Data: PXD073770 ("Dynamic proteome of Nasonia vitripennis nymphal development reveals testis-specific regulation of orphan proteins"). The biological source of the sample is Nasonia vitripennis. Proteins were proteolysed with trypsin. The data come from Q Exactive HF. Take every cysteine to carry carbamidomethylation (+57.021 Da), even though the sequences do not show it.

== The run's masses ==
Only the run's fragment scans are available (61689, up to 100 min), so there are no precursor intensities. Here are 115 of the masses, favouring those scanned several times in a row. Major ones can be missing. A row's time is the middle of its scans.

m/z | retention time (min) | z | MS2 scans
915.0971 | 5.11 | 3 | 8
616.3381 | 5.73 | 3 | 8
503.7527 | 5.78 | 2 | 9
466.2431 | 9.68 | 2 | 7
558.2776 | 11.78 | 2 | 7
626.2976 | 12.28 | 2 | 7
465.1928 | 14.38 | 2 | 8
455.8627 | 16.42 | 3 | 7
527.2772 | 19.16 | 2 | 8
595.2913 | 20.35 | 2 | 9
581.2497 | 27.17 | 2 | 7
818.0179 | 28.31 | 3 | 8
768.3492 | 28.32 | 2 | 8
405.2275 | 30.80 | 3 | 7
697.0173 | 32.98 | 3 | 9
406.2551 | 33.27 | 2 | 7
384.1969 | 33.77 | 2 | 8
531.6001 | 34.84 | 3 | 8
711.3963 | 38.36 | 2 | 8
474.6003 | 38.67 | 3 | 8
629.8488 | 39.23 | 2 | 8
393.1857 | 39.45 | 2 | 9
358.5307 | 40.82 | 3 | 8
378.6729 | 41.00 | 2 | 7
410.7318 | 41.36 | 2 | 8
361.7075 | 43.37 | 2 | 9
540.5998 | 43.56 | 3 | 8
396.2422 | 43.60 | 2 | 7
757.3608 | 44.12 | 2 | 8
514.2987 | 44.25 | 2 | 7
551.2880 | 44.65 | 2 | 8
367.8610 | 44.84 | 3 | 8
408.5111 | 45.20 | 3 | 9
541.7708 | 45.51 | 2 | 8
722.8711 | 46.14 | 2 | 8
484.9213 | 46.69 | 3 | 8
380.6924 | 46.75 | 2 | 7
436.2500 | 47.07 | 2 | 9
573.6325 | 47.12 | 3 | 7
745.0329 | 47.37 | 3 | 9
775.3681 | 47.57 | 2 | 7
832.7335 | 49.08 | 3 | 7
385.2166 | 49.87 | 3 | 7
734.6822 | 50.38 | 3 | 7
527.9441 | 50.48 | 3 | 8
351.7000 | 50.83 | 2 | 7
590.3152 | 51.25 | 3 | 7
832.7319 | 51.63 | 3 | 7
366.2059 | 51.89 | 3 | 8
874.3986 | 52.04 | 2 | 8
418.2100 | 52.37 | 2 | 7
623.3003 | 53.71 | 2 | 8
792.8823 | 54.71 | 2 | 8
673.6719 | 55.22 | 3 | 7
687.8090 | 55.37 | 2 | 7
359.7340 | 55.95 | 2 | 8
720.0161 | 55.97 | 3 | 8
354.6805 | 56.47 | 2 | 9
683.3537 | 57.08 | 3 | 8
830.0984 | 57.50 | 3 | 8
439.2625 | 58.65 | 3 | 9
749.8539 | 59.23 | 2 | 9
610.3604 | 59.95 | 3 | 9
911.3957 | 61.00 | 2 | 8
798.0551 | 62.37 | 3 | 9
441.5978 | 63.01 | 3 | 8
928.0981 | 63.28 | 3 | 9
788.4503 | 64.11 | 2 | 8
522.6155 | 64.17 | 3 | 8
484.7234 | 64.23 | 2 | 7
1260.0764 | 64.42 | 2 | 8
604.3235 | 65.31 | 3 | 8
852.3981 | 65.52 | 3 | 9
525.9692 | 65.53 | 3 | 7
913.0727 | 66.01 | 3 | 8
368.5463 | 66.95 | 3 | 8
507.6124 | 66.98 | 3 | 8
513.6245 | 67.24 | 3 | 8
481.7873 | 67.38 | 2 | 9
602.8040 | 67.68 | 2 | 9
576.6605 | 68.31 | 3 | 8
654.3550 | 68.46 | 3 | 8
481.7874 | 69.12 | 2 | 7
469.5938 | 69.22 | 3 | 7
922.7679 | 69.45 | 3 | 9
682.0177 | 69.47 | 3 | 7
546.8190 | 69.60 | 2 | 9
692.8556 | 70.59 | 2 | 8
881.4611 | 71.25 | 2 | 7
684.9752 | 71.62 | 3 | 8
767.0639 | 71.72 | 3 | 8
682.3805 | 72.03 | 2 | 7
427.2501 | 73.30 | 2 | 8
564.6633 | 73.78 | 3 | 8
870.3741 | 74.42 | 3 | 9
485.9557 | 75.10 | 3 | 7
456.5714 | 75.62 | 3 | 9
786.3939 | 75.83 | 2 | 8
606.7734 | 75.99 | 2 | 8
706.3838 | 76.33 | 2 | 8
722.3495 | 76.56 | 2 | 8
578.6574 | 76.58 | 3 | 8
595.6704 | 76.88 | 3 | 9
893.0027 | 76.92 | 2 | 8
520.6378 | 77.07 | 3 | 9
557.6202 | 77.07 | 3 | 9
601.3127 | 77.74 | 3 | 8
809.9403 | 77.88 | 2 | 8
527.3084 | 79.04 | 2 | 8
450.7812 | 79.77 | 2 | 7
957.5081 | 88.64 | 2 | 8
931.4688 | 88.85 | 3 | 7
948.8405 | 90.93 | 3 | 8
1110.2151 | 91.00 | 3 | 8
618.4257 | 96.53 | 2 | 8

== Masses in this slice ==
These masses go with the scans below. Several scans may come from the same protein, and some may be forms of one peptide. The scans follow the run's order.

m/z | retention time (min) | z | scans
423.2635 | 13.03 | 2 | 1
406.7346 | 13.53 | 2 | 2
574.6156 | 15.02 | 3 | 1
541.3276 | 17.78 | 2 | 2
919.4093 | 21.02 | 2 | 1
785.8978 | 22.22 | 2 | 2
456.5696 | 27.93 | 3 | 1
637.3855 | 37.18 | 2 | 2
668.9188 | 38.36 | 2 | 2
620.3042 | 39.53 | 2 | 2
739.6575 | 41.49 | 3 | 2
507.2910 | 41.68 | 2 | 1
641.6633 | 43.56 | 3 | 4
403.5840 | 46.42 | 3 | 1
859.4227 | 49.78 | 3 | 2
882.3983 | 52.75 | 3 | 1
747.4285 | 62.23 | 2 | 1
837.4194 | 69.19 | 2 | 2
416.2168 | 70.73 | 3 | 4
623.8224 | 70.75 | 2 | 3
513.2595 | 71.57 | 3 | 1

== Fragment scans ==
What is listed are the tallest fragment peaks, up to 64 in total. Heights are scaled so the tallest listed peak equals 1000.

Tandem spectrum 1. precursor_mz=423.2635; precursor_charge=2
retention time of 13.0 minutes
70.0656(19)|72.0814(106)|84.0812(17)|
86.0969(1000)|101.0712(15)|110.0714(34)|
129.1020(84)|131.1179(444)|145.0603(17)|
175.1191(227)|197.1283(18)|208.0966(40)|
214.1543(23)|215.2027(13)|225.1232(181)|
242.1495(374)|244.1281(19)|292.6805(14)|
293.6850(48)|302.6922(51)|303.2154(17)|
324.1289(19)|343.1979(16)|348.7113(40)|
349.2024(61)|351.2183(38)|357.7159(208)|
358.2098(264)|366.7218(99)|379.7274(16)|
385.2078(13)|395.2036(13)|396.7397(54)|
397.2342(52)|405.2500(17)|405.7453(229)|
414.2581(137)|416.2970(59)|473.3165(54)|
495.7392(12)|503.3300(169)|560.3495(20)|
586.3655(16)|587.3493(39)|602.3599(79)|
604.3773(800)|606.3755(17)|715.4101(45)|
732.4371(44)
Possible identities:
  LQTSIKR 0.99
Annotation: 175.1191 [y1], 303.2154 [y2], 416.2970 [y3], 503.3300 [y4], 604.3773 [y5], 302.6922 [y5++], 732.4371 [y6], 366.7218 [y6++], 242.1495 [b2], 343.1979 [b3], 586.3655 [y5-H2O], 587.3493 [y5-NH3], 293.6850 [y5-H2O++], 715.4101 [y6-NH3], 357.7159 [y6-H2O++], 358.2098 [y6-NH3++], 225.1232 [b2-NH3], 214.1543 [a2], 414.2581 [precursor-H2O++], 84.0812 [Imm-K-NH3], 86.0969 [Imm-L/I], 101.0712 [Imm-Q]

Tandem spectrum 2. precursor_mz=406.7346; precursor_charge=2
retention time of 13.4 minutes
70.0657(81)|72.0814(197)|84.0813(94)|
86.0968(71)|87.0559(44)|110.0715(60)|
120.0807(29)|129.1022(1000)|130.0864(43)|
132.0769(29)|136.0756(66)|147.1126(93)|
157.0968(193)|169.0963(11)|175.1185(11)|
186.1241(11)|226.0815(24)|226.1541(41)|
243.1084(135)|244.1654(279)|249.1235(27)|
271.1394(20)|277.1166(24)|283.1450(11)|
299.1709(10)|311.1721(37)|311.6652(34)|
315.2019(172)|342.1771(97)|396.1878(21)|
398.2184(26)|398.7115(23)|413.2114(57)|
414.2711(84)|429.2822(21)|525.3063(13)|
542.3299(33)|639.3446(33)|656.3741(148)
Possible identities:
  GVNQVAPK 0.99
Annotation: 147.1126 [y1], 244.1654 [y2], 315.2019 [y3], 414.2711 [y4], 542.3299 [y5], 656.3741 [y6], 157.0968 [b2], 271.1394 [b3], 130.0864 [y1-NH3], 226.1541 [y2-H2O], 525.3063 [y5-NH3], 639.3446 [y6-NH3], 129.1022 [a2], 398.2184 [precursor-NH3++], 169.0963 [internal-AP], 243.1084 [internal-NQ], 299.1709 [internal-QVA], 342.1771 [internal-VNQ], 413.2114 [internal-NQVA], 70.0657 [Imm-P], 72.0814 [Imm-V], 84.0813 [Imm-K-NH3], 87.0559 [Imm-N]

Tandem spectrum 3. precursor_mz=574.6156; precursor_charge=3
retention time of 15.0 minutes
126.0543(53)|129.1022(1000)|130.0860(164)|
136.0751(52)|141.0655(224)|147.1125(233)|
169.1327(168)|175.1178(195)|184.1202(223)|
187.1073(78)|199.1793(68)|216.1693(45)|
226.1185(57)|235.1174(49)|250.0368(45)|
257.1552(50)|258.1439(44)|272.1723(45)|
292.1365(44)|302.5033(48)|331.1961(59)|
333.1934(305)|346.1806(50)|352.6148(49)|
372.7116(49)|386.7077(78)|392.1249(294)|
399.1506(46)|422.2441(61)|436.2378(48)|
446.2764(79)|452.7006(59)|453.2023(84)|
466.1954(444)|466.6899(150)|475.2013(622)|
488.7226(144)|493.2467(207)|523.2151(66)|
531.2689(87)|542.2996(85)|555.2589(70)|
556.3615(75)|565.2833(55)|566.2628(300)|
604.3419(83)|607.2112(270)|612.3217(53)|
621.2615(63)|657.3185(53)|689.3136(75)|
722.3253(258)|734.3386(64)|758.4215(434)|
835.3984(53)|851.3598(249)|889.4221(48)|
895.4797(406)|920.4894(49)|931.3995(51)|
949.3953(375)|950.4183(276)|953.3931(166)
Possible identities:
  KKTNHYVEGGDFGNR 0.99
Annotation: 175.1178 [y1], 346.1806 [y3], 493.2467 [y4], 722.3253 [y7], 851.3598 [y8], 950.4183 [y9], 129.1022 [b2++], 386.7077 [b6++], 436.2378 [b7++], 136.0751 [Imm-Y]

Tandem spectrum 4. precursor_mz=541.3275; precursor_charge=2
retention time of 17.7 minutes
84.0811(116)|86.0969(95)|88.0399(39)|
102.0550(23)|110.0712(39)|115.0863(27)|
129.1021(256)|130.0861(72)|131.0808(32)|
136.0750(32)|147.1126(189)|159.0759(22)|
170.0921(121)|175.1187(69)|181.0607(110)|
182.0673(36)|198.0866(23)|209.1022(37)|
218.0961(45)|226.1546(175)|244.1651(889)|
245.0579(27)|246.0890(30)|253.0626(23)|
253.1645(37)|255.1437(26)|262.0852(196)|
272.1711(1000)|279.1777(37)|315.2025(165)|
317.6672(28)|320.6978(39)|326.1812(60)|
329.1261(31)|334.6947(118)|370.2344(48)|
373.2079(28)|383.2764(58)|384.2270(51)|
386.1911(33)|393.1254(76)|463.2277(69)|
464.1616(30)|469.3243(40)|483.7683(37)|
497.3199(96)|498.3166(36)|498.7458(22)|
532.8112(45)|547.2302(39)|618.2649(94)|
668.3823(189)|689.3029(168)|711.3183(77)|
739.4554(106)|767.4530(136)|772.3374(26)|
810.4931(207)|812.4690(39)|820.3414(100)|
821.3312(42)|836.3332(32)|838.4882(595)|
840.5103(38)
Against scan 2, the neutral mass is about 269.19 Da heavier. Shared peaks include scan 2's y1, y2 and y3.
Possible identities:
  IRGVNQVAPK 0.99
Annotation: 147.1126 [y1], 244.1651 [y2], 315.2025 [y3], 812.4690 [y8], 668.3823 [b6], 334.6947 [b6++], 767.4530 [b7], 384.2270 [b7++], 838.4882 [b8], 129.1021 [y1-H2O], 130.0861 [y1-NH3], 226.1546 [y2-H2O], 253.1645 [b2-NH3], 326.1812 [b6-NH3++], 739.4554 [a7], 810.4931 [a8], 532.8112 [precursor-NH3++], 84.0811 [Imm-K-NH3], 86.0969 [Imm-L/I]
Likely interfering peptide: NM(ox)MAACDPR [z=2] - 175.1187 [y1], 262.0852 [b2], 272.1711 [y2], 393.1254 [b3], 464.1616 [b4], 547.2302 [y4], 618.2649 [y5], 689.3029 [y6], 820.3414 [y7]

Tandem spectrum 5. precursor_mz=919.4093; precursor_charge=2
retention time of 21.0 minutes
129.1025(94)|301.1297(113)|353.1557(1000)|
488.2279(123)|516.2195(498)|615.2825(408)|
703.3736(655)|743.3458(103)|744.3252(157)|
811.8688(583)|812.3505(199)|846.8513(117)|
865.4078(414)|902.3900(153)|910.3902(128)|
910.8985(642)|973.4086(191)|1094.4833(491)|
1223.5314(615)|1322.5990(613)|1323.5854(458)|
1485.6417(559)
Possible identities:
  TNHYVEGGDFGNREDK 0.90
Annotation: 865.4078 [y7], 1094.4833 [y10], 1223.5314 [y11], 1322.5990 [y12], 1485.6417 [y13], 743.3458 [y13++], 811.8688 [y14++], 353.1557 [b3], 516.2195 [b4], 615.2825 [b5], 744.3252 [b6], 973.4086 [b9], 129.1025 [y1-H2O], 488.2279 [a4], 910.3902 [precursor-H2O++], 910.8985 [precursor-NH3++], 301.1297 [internal-HY]

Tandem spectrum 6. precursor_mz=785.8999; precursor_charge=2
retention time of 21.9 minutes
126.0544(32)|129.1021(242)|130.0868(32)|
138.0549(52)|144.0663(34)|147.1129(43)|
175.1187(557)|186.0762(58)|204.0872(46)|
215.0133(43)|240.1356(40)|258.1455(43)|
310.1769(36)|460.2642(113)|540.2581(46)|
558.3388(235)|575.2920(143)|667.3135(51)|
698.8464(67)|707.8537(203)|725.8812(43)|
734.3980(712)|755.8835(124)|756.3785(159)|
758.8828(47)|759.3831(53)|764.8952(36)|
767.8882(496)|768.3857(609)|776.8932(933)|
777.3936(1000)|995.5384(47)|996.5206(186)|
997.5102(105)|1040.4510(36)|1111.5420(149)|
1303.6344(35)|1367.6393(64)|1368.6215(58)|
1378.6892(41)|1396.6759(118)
Possible identities:
  RPQEGISLDDERR 0.90
Annotation: 175.1187 [y1], 460.2642 [y3], 575.2920 [y4], 707.8537 [y12++], 996.5206 [b9], 1111.5420 [b10], 1396.6759 [b12], 698.8464 [b12++], 1378.6892 [b12-H2O], 776.8932 [precursor-H2O++], 777.3936 [precursor-NH3++], 240.1356 [internal-GIS-H2O], 258.1455 [internal-GIS]

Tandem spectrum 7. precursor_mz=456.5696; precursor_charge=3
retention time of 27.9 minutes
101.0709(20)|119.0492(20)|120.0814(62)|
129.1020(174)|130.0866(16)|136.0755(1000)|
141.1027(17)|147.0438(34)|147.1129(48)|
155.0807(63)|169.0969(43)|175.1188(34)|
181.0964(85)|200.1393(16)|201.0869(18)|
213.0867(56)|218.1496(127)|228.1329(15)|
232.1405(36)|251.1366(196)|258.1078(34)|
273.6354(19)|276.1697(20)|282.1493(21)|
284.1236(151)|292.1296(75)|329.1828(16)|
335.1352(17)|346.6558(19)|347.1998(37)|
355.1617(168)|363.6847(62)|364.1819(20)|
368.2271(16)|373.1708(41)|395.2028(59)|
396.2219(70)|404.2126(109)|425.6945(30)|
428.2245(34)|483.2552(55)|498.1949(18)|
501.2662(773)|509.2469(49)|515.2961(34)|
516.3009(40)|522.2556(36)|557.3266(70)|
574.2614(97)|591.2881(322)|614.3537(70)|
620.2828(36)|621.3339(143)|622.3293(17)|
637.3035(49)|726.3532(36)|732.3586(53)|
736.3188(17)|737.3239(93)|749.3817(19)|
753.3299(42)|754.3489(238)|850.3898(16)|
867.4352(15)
Possible identities:
  KQGNYYIPGEAK 0.99
Annotation: 147.1129 [y1], 218.1496 [y2], 404.2126 [y4], 501.2662 [y5], 251.1366 [y5++], 614.3537 [y6], 428.2245 [b4], 591.2881 [b5], 754.3489 [b6], 867.4352 [b7], 129.1020 [y1-H2O], 130.0866 [y1-NH3], 200.1393 [y2-H2O], 329.1828 [y3-H2O], 483.2552 [y5-H2O], 574.2614 [b5-NH3], 737.3239 [b6-NH3], 726.3532 [a6], 155.0807 [internal-PG], 201.0869 [internal-EA], 258.1078 [internal-GEA], 284.1236 [internal-PGE], 335.1352 [internal-GNY], 355.1617 [internal-PGEA], 498.1949 [internal-GNYY], 101.0709 [Imm-Q], 136.0755 [Imm-Y]
Likely interfering peptide: FKAPAPDQNYGR [z=3] - 175.1188 [y1], 232.1405 [y2], 276.1697 [b2], 395.2028 [y3], 509.2469 [y4], 515.2961 [b5], 637.3035 [y5]

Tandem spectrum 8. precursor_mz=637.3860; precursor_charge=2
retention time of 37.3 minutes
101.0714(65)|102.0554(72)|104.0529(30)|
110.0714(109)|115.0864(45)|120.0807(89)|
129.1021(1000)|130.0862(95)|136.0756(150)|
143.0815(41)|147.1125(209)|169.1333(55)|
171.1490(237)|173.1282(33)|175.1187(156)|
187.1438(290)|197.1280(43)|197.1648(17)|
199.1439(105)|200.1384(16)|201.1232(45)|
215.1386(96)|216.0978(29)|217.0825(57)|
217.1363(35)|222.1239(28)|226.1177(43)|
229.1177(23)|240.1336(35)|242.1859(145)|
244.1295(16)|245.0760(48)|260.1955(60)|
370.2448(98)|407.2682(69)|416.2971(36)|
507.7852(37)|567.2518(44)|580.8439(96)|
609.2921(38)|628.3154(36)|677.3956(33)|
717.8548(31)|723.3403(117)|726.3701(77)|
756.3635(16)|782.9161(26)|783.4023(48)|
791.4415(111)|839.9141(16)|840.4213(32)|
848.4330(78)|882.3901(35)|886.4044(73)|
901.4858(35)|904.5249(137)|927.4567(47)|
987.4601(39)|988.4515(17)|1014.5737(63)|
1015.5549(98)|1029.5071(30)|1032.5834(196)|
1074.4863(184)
Possible identities:
  LKQINNGVFIK 0.99
Annotation: 147.1125 [y1], 260.1955 [y2], 407.2682 [y3], 677.3956 [y6], 791.4415 [y7], 904.5249 [y8], 1032.5834 [y9], 580.8439 [y10++], 242.1859 [b2], 370.2448 [b3], 1014.5737 [b9], 507.7852 [b9++], 129.1021 [y1-H2O], 130.0862 [y1-NH3], 1015.5549 [y9-NH3], 101.0714 [Imm-Q], 120.0807 [Imm-F]

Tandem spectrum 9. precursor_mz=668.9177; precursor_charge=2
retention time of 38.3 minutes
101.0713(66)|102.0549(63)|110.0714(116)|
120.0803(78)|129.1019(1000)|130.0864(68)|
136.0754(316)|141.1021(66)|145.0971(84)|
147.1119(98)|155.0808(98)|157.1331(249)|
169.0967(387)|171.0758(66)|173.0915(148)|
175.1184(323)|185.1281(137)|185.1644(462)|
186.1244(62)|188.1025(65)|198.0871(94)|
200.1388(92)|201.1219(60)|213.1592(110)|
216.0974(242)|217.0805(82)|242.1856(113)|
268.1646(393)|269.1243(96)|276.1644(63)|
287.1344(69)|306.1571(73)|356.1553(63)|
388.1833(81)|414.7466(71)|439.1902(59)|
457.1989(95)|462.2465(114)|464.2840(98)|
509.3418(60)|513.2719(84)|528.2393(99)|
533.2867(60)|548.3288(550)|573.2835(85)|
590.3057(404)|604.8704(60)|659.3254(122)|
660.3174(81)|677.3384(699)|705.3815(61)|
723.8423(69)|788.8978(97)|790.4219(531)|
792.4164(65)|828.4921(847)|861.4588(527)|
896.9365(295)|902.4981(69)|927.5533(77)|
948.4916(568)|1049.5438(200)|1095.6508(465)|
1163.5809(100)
Possible identities:
  KLPAVPESVLKR 0.90
Annotation: 175.1184 [y1], 828.4921 [y7], 414.7466 [y7++], 927.5533 [y8], 464.2840 [y8++], 1095.6508 [y10], 548.3288 [y10++], 604.8704 [y11++], 242.1856 [b2], 509.3418 [b5], 268.1646 [internal-PAV], 102.0549 [Imm-E]

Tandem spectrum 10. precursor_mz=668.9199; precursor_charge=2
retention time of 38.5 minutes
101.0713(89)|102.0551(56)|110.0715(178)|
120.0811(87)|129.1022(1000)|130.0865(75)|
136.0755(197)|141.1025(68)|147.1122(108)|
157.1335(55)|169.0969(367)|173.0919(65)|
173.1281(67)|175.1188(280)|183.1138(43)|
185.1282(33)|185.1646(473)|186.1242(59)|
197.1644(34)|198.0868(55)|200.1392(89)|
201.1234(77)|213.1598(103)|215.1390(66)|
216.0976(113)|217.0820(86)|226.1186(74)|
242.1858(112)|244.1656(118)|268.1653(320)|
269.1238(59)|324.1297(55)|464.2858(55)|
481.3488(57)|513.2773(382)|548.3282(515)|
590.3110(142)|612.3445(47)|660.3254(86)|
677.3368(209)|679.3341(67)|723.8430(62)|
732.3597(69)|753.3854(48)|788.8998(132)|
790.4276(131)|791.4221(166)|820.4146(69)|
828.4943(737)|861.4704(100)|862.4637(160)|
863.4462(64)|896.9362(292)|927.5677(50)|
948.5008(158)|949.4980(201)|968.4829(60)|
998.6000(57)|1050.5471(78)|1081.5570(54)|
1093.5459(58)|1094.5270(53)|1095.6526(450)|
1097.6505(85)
The same precursor as scan 9 and at about the same time. Shared peaks include scan 9's b2, y1, y7, y8, y8++, y10 and y10++.
Possible identities:
  KLPAVPESVLKR 0.90
Annotation: 175.1188 [y1], 828.4943 [y7], 927.5677 [y8], 464.2858 [y8++], 998.6000 [y9], 1095.6526 [y10], 548.3282 [y10++], 242.1858 [b2], 268.1653 [internal-PAV], 102.0551 [Imm-E]

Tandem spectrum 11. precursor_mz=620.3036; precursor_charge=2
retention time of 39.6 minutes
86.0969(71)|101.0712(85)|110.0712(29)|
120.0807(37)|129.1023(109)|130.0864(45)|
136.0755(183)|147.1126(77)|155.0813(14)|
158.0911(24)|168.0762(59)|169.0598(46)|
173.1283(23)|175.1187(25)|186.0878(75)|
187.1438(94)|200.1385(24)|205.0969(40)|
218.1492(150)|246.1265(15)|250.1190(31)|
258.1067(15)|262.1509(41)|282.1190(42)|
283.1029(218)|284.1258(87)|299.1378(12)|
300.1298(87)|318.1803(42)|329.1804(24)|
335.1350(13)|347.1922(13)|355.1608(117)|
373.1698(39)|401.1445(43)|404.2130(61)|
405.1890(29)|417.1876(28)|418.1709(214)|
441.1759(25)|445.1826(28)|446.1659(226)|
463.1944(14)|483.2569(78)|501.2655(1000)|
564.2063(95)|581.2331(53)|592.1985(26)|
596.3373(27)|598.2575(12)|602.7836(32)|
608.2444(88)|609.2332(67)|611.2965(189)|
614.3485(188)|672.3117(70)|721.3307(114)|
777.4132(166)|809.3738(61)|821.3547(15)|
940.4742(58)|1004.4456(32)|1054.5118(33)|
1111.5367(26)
Compared with scan 7, this peptide measures about 128.09 Da lighter. The peaks in common include scan 7's y1, y2, y4, y5 and y6. Shifted by that mass: scan 7's b4 to 300.1298 (b3 here), b5 to 463.1944 (b4 here).
Possible identities:
  QGNYYIPGEAK 0.99
Annotation: 147.1126 [y1], 218.1492 [y2], 347.1922 [y3], 404.2130 [y4], 501.2655 [y5], 614.3485 [y6], 777.4132 [y7], 940.4742 [y8], 1054.5118 [y9], 1111.5367 [y10], 186.0878 [b2], 300.1298 [b3], 463.1944 [b4], 129.1023 [y1-H2O], 130.0864 [y1-NH3], 200.1385 [y2-H2O], 329.1804 [y3-H2O], 483.2569 [y5-H2O], 596.3373 [y6-H2O], 168.0762 [b2-H2O], 169.0598 [b2-NH3], 282.1190 [b3-H2O], 283.1029 [b3-NH3], 445.1826 [b4-H2O], 446.1659 [b4-NH3], 608.2444 [b5-H2O], 609.2332 [b5-NH3], 721.3307 [b6-H2O], 1004.4456 [b9-H2O], 101.0712 [a1], 158.0911 [a2], 611.2965 [precursor-H2O++], 155.0813 [internal-PG], 258.1067 [internal-GEA], 284.1258 [internal-PGE], 335.1350 [internal-GNY], 355.1608 [internal-PGEA], 441.1759 [internal-NYY], 86.0969 [Imm-L/I], 136.0755 [Imm-Y]

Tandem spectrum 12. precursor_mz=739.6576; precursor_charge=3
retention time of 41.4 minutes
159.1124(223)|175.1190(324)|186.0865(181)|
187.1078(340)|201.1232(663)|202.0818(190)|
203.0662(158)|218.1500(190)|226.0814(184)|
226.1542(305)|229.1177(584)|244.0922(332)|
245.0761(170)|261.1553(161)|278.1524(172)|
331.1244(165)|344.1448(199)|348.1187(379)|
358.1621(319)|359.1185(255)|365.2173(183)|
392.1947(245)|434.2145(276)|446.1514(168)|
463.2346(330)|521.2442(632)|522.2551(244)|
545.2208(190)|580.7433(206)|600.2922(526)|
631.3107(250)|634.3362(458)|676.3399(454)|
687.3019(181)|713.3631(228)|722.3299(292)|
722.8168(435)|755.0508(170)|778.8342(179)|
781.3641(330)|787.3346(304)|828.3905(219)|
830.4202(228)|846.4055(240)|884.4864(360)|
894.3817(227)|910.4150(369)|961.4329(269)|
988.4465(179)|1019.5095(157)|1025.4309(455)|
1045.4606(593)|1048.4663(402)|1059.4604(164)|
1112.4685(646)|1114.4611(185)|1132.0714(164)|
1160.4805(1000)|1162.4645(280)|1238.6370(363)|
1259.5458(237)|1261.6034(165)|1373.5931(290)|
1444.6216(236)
Possible identities:
  VSNEDVEANVDGCDIHANMK 0.99
Annotation: 278.1524 [y2], 392.1947 [y3], 463.2346 [y4], 600.2922 [y5], 713.3631 [y6], 828.3905 [y7], 988.4465 [y8], 1045.4606 [y9], 1160.4805 [y10], 580.7433 [y10++], 1259.5458 [y11], 1373.5931 [y12], 687.3019 [y12++], 1444.6216 [y13], 722.8168 [y13++], 787.3346 [y14++], 894.3817 [y16++], 1059.4604 [y19++], 187.1078 [b2], 545.2208 [b5], 778.8342 [y14-NH3++], 159.1124 [a2], 331.1244 [internal-SNE], 344.1448 [internal-EDV], 359.1185 [internal-NED], 446.1514 [internal-SNED]
Likely interfering peptide: DSYSDEM(ox)LSCVR [z=2] - 175.1190 [y1], 203.0662 [b2], 434.2145 [y3], 634.3362 [y5], 781.3641 [y6], 910.4150 [y7], 1025.4309 [y8], 1112.4685 [y9]

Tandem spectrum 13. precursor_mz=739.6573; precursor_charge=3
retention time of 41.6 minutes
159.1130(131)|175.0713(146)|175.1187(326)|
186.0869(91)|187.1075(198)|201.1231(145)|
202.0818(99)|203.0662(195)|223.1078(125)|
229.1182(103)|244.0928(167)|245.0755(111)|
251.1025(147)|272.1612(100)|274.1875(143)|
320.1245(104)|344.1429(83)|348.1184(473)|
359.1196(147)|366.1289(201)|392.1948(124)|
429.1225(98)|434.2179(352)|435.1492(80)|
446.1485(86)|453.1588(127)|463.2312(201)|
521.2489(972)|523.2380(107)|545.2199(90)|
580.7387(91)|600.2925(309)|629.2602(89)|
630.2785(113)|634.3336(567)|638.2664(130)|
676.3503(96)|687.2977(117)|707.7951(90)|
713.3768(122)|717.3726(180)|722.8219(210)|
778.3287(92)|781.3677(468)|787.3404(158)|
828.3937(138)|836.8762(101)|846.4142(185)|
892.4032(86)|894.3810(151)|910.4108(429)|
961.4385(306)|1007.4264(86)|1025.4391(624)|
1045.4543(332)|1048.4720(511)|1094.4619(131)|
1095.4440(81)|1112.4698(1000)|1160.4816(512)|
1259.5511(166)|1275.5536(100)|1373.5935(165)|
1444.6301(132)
Same precursor as scan 12 and at about the same time. Recurring here: scan 12's y10++, y11, y12, y12++, y13, y13++, y14++ and y16++.
Possible identities:
  VSNEDVEANVDGCDIHANMK 0.99
Annotation: 392.1948 [y3], 463.2312 [y4], 600.2925 [y5], 713.3768 [y6], 1045.4543 [y9], 1160.4816 [y10], 580.7387 [y10++], 1259.5511 [y11], 630.2785 [y11++], 1373.5935 [y12], 687.2977 [y12++], 1444.6301 [y13], 722.8219 [y13++], 787.3404 [y14++], 836.8762 [y15++], 894.3810 [y16++], 187.1075 [b2], 545.2199 [b5], 778.3287 [y14-H2O++], 1007.4264 [y18-NH3++], 159.1130 [a2], 344.1429 [internal-EDV], 359.1196 [internal-NED], 446.1485 [internal-SNED]
Likely interfering peptide: DSYSDEM(ox)LSCVR [z=2] - 175.1187 [y1], 203.0662 [b2], 274.1875 [y2], 366.1289 [b3], 434.2179 [y3], 453.1588 [b4], 521.2489 [y4], 634.3336 [y5], 781.3677 [y6], 910.4108 [y7], 1025.4391 [y8], 1112.4698 [y9]

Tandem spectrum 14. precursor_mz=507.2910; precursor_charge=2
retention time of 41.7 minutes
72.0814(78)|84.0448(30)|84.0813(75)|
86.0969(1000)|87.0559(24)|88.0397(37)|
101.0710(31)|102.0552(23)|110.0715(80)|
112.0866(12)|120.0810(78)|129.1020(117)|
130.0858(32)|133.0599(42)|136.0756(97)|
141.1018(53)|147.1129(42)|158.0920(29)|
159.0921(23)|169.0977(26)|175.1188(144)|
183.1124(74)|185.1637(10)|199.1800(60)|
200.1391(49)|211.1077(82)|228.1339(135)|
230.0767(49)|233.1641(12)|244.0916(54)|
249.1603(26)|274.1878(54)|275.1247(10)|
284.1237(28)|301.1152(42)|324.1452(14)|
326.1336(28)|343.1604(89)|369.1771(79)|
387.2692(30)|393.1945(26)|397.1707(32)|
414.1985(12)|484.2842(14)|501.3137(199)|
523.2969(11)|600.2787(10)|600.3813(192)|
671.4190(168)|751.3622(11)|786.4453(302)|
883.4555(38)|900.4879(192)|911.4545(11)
Possible identities:
  INDAVNLVR 0.99
Annotation: 175.1188 [y1], 274.1878 [y2], 387.2692 [y3], 501.3137 [y4], 600.3813 [y5], 671.4190 [y6], 786.4453 [y7], 900.4879 [y8], 228.1339 [b2], 343.1604 [b3], 414.1985 [b4], 158.0920 [y1-NH3], 484.2842 [y4-NH3], 883.4555 [y8-NH3], 211.1077 [b2-NH3], 326.1336 [b3-NH3], 397.1707 [b4-NH3], 200.1391 [a2], 230.0767 [internal-ND], 301.1152 [internal-NDA], 72.0814 [Imm-V], 86.0969 [Imm-L/I], 87.0559 [Imm-N], 88.0397 [Imm-D], 112.0866 [Imm-R-NH3]

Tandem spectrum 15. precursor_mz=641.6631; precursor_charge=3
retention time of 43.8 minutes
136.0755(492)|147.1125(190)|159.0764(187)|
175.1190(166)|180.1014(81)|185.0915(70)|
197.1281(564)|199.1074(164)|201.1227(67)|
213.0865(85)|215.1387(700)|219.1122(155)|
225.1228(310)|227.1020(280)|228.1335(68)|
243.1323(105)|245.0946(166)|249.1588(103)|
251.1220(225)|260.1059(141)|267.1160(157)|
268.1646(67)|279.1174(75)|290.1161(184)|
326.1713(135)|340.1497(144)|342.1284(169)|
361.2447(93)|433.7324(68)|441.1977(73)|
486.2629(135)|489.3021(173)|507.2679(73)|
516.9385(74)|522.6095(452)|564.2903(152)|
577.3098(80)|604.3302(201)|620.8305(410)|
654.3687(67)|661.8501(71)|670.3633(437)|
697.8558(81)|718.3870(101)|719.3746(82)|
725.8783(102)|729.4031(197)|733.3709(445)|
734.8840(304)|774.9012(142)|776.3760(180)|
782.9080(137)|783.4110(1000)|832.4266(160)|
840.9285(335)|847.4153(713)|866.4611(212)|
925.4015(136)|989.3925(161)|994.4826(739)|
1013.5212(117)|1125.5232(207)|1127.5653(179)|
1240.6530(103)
Possible identities:
  EIDPEVLNFHSRPQNK 0.99
Annotation: 147.1125 [y1], 486.2629 [y4], 729.4031 [y6], 866.4611 [y7], 433.7324 [y7++], 1013.5212 [y8], 507.2679 [y8++], 1127.5653 [y9], 564.2903 [y9++], 1240.6530 [y10], 620.8305 [y10++], 670.3633 [y11++], 734.8840 [y12++], 783.4110 [y13++], 522.6095 [y13+++], 840.9285 [y14++], 243.1323 [b2], 661.8501 [y11-NH3++], 725.8783 [y12-H2O++], 774.9012 [y13-NH3++], 225.1228 [b2-H2O], 340.1497 [b3-H2O], 215.1387 [a2], 185.0915 [internal-DP-CO], 199.1074 [internal-PE-CO], 213.0865 [internal-DP], 227.1020 [internal-PE], 228.1335 [internal-LN], 326.1713 [internal-IDP], 342.1284 [internal-DPE], 441.1977 [internal-DPEV]

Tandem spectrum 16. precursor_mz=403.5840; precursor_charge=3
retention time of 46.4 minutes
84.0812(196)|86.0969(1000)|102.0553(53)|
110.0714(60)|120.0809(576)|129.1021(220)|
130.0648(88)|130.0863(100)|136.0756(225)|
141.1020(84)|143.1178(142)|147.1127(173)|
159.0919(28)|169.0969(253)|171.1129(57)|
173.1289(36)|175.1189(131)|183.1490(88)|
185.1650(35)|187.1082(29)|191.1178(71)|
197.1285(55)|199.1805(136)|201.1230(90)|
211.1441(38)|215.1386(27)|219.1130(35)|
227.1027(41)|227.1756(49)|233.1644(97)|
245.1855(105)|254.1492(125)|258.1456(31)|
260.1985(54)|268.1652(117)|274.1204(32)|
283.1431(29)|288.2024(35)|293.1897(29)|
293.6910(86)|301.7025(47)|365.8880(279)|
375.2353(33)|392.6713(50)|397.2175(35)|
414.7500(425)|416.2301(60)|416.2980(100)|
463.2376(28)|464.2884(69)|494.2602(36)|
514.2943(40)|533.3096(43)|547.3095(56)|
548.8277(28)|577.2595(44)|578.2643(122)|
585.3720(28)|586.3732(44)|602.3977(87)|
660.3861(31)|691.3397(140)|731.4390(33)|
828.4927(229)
Relative to scan 9, the neutral mass is about 128.09 Da lighter. Shared peaks include scan 9's y1, y7, y7++ and y8++.
Possible identities:
  LPAVPESVLKR 0.99
Annotation: 175.1189 [y1], 416.2980 [y3], 602.3977 [y5], 301.7025 [y5++], 731.4390 [y6], 828.4927 [y7], 414.7500 [y7++], 464.2884 [y8++], 365.8880 [y10+++], 211.1441 [b2], 585.3720 [y5-NH3], 293.1897 [y5-NH3++], 183.1490 [a2], 268.1652 [internal-PAV], 494.2602 [internal-PAVPE], 84.0812 [Imm-K-NH3], 86.0969 [Imm-L/I], 102.0553 [Imm-E]

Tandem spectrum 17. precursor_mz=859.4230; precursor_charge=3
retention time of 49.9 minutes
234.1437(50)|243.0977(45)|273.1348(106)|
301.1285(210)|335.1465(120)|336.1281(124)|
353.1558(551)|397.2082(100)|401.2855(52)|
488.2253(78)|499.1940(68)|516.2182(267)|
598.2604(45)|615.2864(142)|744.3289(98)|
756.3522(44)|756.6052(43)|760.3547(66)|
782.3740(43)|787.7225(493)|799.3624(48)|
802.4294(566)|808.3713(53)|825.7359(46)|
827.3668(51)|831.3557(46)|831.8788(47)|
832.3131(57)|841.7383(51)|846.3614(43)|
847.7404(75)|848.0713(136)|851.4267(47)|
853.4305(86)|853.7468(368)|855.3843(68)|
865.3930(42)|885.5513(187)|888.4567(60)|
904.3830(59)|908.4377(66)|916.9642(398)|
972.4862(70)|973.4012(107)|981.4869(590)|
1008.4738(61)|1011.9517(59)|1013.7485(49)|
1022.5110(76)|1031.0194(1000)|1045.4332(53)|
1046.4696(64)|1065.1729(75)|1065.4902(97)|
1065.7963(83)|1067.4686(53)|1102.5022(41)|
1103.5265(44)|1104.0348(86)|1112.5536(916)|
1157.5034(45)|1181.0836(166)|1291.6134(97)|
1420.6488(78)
Compared with scan 5, this peptide measures about 738.44 Da heavier. Shared peaks include scan 5's b3, b4, b5, b6 and b9. Moved by the same mass, divided by the ion's charge: scan 5's y13++ to 1112.5536 (y19++ here), y14++ to 1181.0836 (y20++ here).
Possible identities:
  TNHYVEGGDFGNREDKINELLR 0.90
Annotation: 401.2855 [y3], 885.5513 [y7], 802.4294 [y13++], 888.4567 [y15++], 916.9642 [y16++], 981.4869 [y17++], 1031.0194 [y18++], 1112.5536 [y19++], 1181.0836 [y20++], 787.7225 [y20+++], 825.7359 [y21+++], 353.1558 [b3], 516.2182 [b4], 615.2864 [b5], 744.3289 [b6], 973.4012 [b9], 846.3614 [b15++], 851.4267 [y14-NH3++], 972.4862 [y17-H2O++], 1022.5110 [y18-NH3++], 1104.0348 [y19-NH3++], 335.1465 [b3-H2O], 336.1281 [b3-NH3], 499.1940 [b4-NH3], 598.2604 [b5-NH3], 488.2253 [a4], 853.7468 [precursor-NH3+++], 273.1348 [internal-HY-CO], 301.1285 [internal-HY]

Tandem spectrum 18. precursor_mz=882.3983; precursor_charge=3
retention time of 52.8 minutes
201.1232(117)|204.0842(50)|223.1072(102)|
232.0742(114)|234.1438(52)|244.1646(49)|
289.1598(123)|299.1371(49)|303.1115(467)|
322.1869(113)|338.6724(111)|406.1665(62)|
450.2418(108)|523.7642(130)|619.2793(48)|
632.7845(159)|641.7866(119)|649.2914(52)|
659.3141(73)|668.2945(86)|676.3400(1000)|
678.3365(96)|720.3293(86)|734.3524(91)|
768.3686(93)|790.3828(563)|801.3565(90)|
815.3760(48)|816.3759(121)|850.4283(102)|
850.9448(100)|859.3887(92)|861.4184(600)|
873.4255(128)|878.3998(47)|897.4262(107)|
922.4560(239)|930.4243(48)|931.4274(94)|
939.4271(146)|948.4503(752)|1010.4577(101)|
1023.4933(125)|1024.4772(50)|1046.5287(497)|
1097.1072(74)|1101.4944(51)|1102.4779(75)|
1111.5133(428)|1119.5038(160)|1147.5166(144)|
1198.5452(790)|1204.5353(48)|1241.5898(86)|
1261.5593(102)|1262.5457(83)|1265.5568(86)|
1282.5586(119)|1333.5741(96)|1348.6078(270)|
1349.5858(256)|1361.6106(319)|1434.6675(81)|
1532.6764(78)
Possible identities:
  EVKNDQYAGNYYSYSANPEQFR at M+2 0.90
Annotation: 322.1869 [y2], 450.2418 [y3], 676.3400 [y5], 338.6724 [y5++], 790.3828 [y6], 861.4184 [y7], 1111.5133 [y9], 1198.5452 [y10], 1361.6106 [y11], 1119.5038 [b10], 1282.5586 [b11], 641.7866 [b11++], 659.3141 [y5-NH3], 859.3887 [b7-H2O], 930.4243 [b8-H2O], 1101.4944 [b10-H2O], 1102.4779 [b10-NH3], 632.7845 [b11-H2O++], 201.1232 [a2], 931.4274 [b8-H2O isotope]

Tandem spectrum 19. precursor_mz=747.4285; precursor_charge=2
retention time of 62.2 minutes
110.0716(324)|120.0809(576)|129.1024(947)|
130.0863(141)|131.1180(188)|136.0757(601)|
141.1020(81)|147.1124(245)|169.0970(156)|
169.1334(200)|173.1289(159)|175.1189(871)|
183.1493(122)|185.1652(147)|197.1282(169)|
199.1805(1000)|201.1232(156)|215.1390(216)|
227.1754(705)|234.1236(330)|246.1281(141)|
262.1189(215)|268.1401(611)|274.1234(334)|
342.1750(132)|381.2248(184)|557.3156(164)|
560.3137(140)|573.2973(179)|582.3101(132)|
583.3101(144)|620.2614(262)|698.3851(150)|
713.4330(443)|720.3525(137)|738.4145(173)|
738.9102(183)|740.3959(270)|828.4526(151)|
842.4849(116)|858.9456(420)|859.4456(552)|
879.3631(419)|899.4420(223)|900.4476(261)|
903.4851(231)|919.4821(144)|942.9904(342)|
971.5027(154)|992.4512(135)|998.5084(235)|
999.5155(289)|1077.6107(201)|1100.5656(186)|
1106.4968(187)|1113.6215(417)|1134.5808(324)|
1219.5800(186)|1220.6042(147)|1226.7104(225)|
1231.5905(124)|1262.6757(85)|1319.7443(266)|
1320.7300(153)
Possible identities:
  (pyro)-QRIPITSNAIIER 0.90
Annotation: 175.1189 [y1], 903.4851 [y8], 1113.6215 [y10], 557.3156 [y10++], 1226.7104 [y11], 268.1401 [b2], 381.2248 [b3], 1077.6107 [b10], 1319.7443 [b12], 698.3851 [y6-NH3], 738.4145 [precursor-H2O++], 738.9102 [precursor-NH3++]

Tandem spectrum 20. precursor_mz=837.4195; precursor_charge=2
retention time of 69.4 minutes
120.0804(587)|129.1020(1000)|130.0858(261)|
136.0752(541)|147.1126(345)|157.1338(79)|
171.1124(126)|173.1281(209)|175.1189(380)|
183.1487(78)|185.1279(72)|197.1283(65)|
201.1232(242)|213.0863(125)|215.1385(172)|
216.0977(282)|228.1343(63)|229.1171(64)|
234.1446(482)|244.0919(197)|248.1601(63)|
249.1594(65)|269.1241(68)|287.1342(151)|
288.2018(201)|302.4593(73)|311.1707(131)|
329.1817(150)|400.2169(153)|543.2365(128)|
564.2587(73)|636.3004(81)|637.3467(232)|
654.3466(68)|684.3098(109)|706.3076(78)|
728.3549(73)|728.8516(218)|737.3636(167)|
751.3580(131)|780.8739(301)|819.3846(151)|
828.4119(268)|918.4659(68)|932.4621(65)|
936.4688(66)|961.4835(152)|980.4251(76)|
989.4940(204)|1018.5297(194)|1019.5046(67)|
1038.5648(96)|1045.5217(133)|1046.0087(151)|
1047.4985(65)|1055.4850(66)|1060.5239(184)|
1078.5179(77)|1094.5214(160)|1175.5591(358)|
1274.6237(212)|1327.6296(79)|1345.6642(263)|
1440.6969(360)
Possible identities: unassigned

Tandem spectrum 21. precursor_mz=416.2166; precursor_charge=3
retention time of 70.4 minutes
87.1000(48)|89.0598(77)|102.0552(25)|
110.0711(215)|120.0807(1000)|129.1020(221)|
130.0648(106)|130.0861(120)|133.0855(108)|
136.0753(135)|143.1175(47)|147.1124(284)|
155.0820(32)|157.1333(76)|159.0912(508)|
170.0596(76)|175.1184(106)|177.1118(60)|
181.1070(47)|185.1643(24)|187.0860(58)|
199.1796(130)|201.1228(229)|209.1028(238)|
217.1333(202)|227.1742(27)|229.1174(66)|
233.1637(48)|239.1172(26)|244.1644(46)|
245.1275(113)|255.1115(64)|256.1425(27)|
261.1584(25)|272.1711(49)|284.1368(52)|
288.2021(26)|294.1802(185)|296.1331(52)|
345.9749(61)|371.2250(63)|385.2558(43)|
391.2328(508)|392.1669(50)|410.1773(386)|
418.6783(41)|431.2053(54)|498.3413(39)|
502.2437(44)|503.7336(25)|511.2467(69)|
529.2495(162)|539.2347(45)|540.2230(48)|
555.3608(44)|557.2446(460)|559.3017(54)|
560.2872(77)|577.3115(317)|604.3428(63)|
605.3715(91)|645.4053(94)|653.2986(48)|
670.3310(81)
Possible identities:
  HASNFLWPFK 0.99
Annotation: 147.1124 [y1], 294.1802 [y2], 391.2328 [y3], 577.3115 [y4], 209.1028 [b2], 296.1331 [b3], 410.1773 [b4], 557.2446 [b5], 670.3310 [b6], 129.1020 [y1-H2O], 130.0861 [y1-NH3], 559.3017 [y4-H2O], 560.2872 [y4-NH3], 392.1669 [b4-H2O], 539.2347 [b5-H2O], 540.2230 [b5-NH3], 653.2986 [b6-NH3], 181.1070 [a2], 529.2495 [a5], 217.1333 [internal-PF-CO], 233.1637 [internal-FL-CO], 245.1275 [internal-PF], 256.1425 [internal-WP-CO], 261.1584 [internal-FL], 284.1368 [internal-WP], 431.2053 [internal-WPF], 110.0711 [Imm-H], 120.0807 [Imm-F], 159.0912 [Imm-W]

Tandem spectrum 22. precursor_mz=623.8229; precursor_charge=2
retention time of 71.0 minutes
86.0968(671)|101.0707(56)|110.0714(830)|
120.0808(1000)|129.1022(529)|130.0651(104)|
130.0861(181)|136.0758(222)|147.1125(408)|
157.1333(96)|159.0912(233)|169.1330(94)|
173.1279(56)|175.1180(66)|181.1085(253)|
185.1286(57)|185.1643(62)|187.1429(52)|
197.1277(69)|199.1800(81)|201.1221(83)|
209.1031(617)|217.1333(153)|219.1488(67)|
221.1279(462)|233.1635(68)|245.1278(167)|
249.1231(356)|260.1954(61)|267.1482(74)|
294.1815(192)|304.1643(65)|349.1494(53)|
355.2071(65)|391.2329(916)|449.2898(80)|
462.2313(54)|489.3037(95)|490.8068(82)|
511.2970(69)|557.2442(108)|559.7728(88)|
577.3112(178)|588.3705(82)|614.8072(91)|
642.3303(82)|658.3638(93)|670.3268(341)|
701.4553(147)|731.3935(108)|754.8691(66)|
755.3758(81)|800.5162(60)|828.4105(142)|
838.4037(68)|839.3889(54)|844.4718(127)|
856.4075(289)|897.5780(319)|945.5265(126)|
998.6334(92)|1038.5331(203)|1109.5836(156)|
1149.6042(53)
Same neutral mass as scan 21, at another charge. Recurring here: that scan's b2, b5, b6, y1, y2, y3 and y4.
Possible identities:
  HASNFLWPFK 0.99
Annotation: 147.1125 [y1], 294.1815 [y2], 391.2329 [y3], 577.3112 [y4], 1038.5331 [y8], 1109.5836 [y9], 209.1031 [b2], 557.2442 [b5], 670.3268 [b6], 856.4075 [b7], 129.1022 [y1-H2O], 130.0861 [y1-NH3], 838.4037 [b7-H2O], 839.3889 [b7-NH3], 181.1085 [a2], 642.3303 [a6], 828.4105 [a7], 217.1333 [internal-PF-CO], 245.1278 [internal-PF], 349.1494 [internal-SNF], 462.2313 [internal-SNFL], 86.0968 [Imm-L/I], 110.0714 [Imm-H], 120.0808 [Imm-F], 159.0912 [Imm-W]

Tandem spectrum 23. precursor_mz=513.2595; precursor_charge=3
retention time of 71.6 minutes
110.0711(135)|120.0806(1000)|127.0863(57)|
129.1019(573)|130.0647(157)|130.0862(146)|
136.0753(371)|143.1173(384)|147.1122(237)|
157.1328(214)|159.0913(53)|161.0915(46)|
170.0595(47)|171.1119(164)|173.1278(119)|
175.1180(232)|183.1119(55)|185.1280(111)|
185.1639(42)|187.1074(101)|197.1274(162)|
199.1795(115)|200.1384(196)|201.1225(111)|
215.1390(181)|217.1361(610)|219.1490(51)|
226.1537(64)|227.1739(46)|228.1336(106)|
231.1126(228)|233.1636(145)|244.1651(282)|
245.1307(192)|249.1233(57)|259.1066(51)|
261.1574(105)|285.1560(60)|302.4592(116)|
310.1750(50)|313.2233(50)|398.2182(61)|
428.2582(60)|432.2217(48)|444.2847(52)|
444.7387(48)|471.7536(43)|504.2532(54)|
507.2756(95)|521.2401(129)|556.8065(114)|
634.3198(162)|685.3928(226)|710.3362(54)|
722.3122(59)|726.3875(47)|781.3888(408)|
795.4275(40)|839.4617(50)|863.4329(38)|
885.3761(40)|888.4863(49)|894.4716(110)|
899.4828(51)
Possible identities: no confident match

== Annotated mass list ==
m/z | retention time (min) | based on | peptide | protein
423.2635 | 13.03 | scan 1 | LQTSIKR | Large ribosomal subunit protein uL30 (A0A7M7QV56)
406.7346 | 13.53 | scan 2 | GVNQVAPK | Large ribosomal subunit protein uL30 (A0A7M7QV56)
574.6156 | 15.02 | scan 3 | KKTNHYVEGGDFGNR | Large ribosomal subunit protein uL30 (A0A7M7QV56)
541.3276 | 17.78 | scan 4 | IRGVNQVAPK | Large ribosomal subunit protein uL30 (A0A7M7QV56)
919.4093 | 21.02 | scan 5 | TNHYVEGGDFGNREDK | Large ribosomal subunit protein uL30 (A0A7M7QV56)
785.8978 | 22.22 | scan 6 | RPQEGISLDDERR | Spaetzle domain-containing protein (A0A7M7IKM1)
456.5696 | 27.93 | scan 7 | KQGNYYIPGEAK | Large ribosomal subunit protein uL30 (A0A7M7QV56)
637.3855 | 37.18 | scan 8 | LKQINNGVFIK | Large ribosomal subunit protein uL30 (A0A7M7QV56)
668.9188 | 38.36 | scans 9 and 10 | KLPAVPESVLKR | Large ribosomal subunit protein uL30 (A0A7M7QV56)
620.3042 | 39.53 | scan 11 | QGNYYIPGEAK | Large ribosomal subunit protein uL30 (A0A7M7QV56)
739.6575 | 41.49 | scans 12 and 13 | VSNEDVEANVDGCDIHANMK | Spaetzle domain-containing protein (A0A7M7IKM1)
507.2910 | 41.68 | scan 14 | INDAVNLVR | Spaetzle domain-containing protein (A0A7M7IKM1)
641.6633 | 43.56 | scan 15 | EIDPEVLNFHSRPQNK | Spaetzle domain-containing protein (A0A7M7IKM1)
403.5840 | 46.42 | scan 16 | LPAVPESVLKR | Large ribosomal subunit protein uL30 (A0A7M7QV56)
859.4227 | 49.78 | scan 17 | TNHYVEGGDFGNREDKINELLR | Large ribosomal subunit protein uL30 (A0A7M7QV56)
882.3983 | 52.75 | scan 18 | EVKNDQYAGNYYSYSANPEQFR at M+2 | Spaetzle domain-containing protein (A0A7M7IKM1)
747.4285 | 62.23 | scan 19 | (pyro)-QRIPITSNAIIER | Large ribosomal subunit protein uL30 (A0A7M7QV56)
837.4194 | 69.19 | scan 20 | unknown | -
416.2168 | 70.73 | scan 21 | HASNFLWPFK | Large ribosomal subunit protein uL30 (A0A7M7QV56)
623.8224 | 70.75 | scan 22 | HASNFLWPFK | Large ribosomal subunit protein uL30 (A0A7M7QV56)
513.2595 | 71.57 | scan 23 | unknown | -

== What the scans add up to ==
- Scans 1, 2, 3, 4, 5, 7, 8, 9, 10, 11, 16, 17, 19, 21 and 22: 13 peptides of Large ribosomal subunit protein uL30 (100122272, A0A7M7QV56). These scans cover residues 30-41, 53-59, 97-108, 115-124, 134-144, 185-197, 223-232 and 242-265 of its 268 residues.
- Scans 6, 12, 13, 14, 15 and 18: 5 peptides of Spaetzle domain-containing protein (107980532, A0A7M7IKM1). These scans cover residues 63-84, 103-111 and 127-175 of its 258 residues.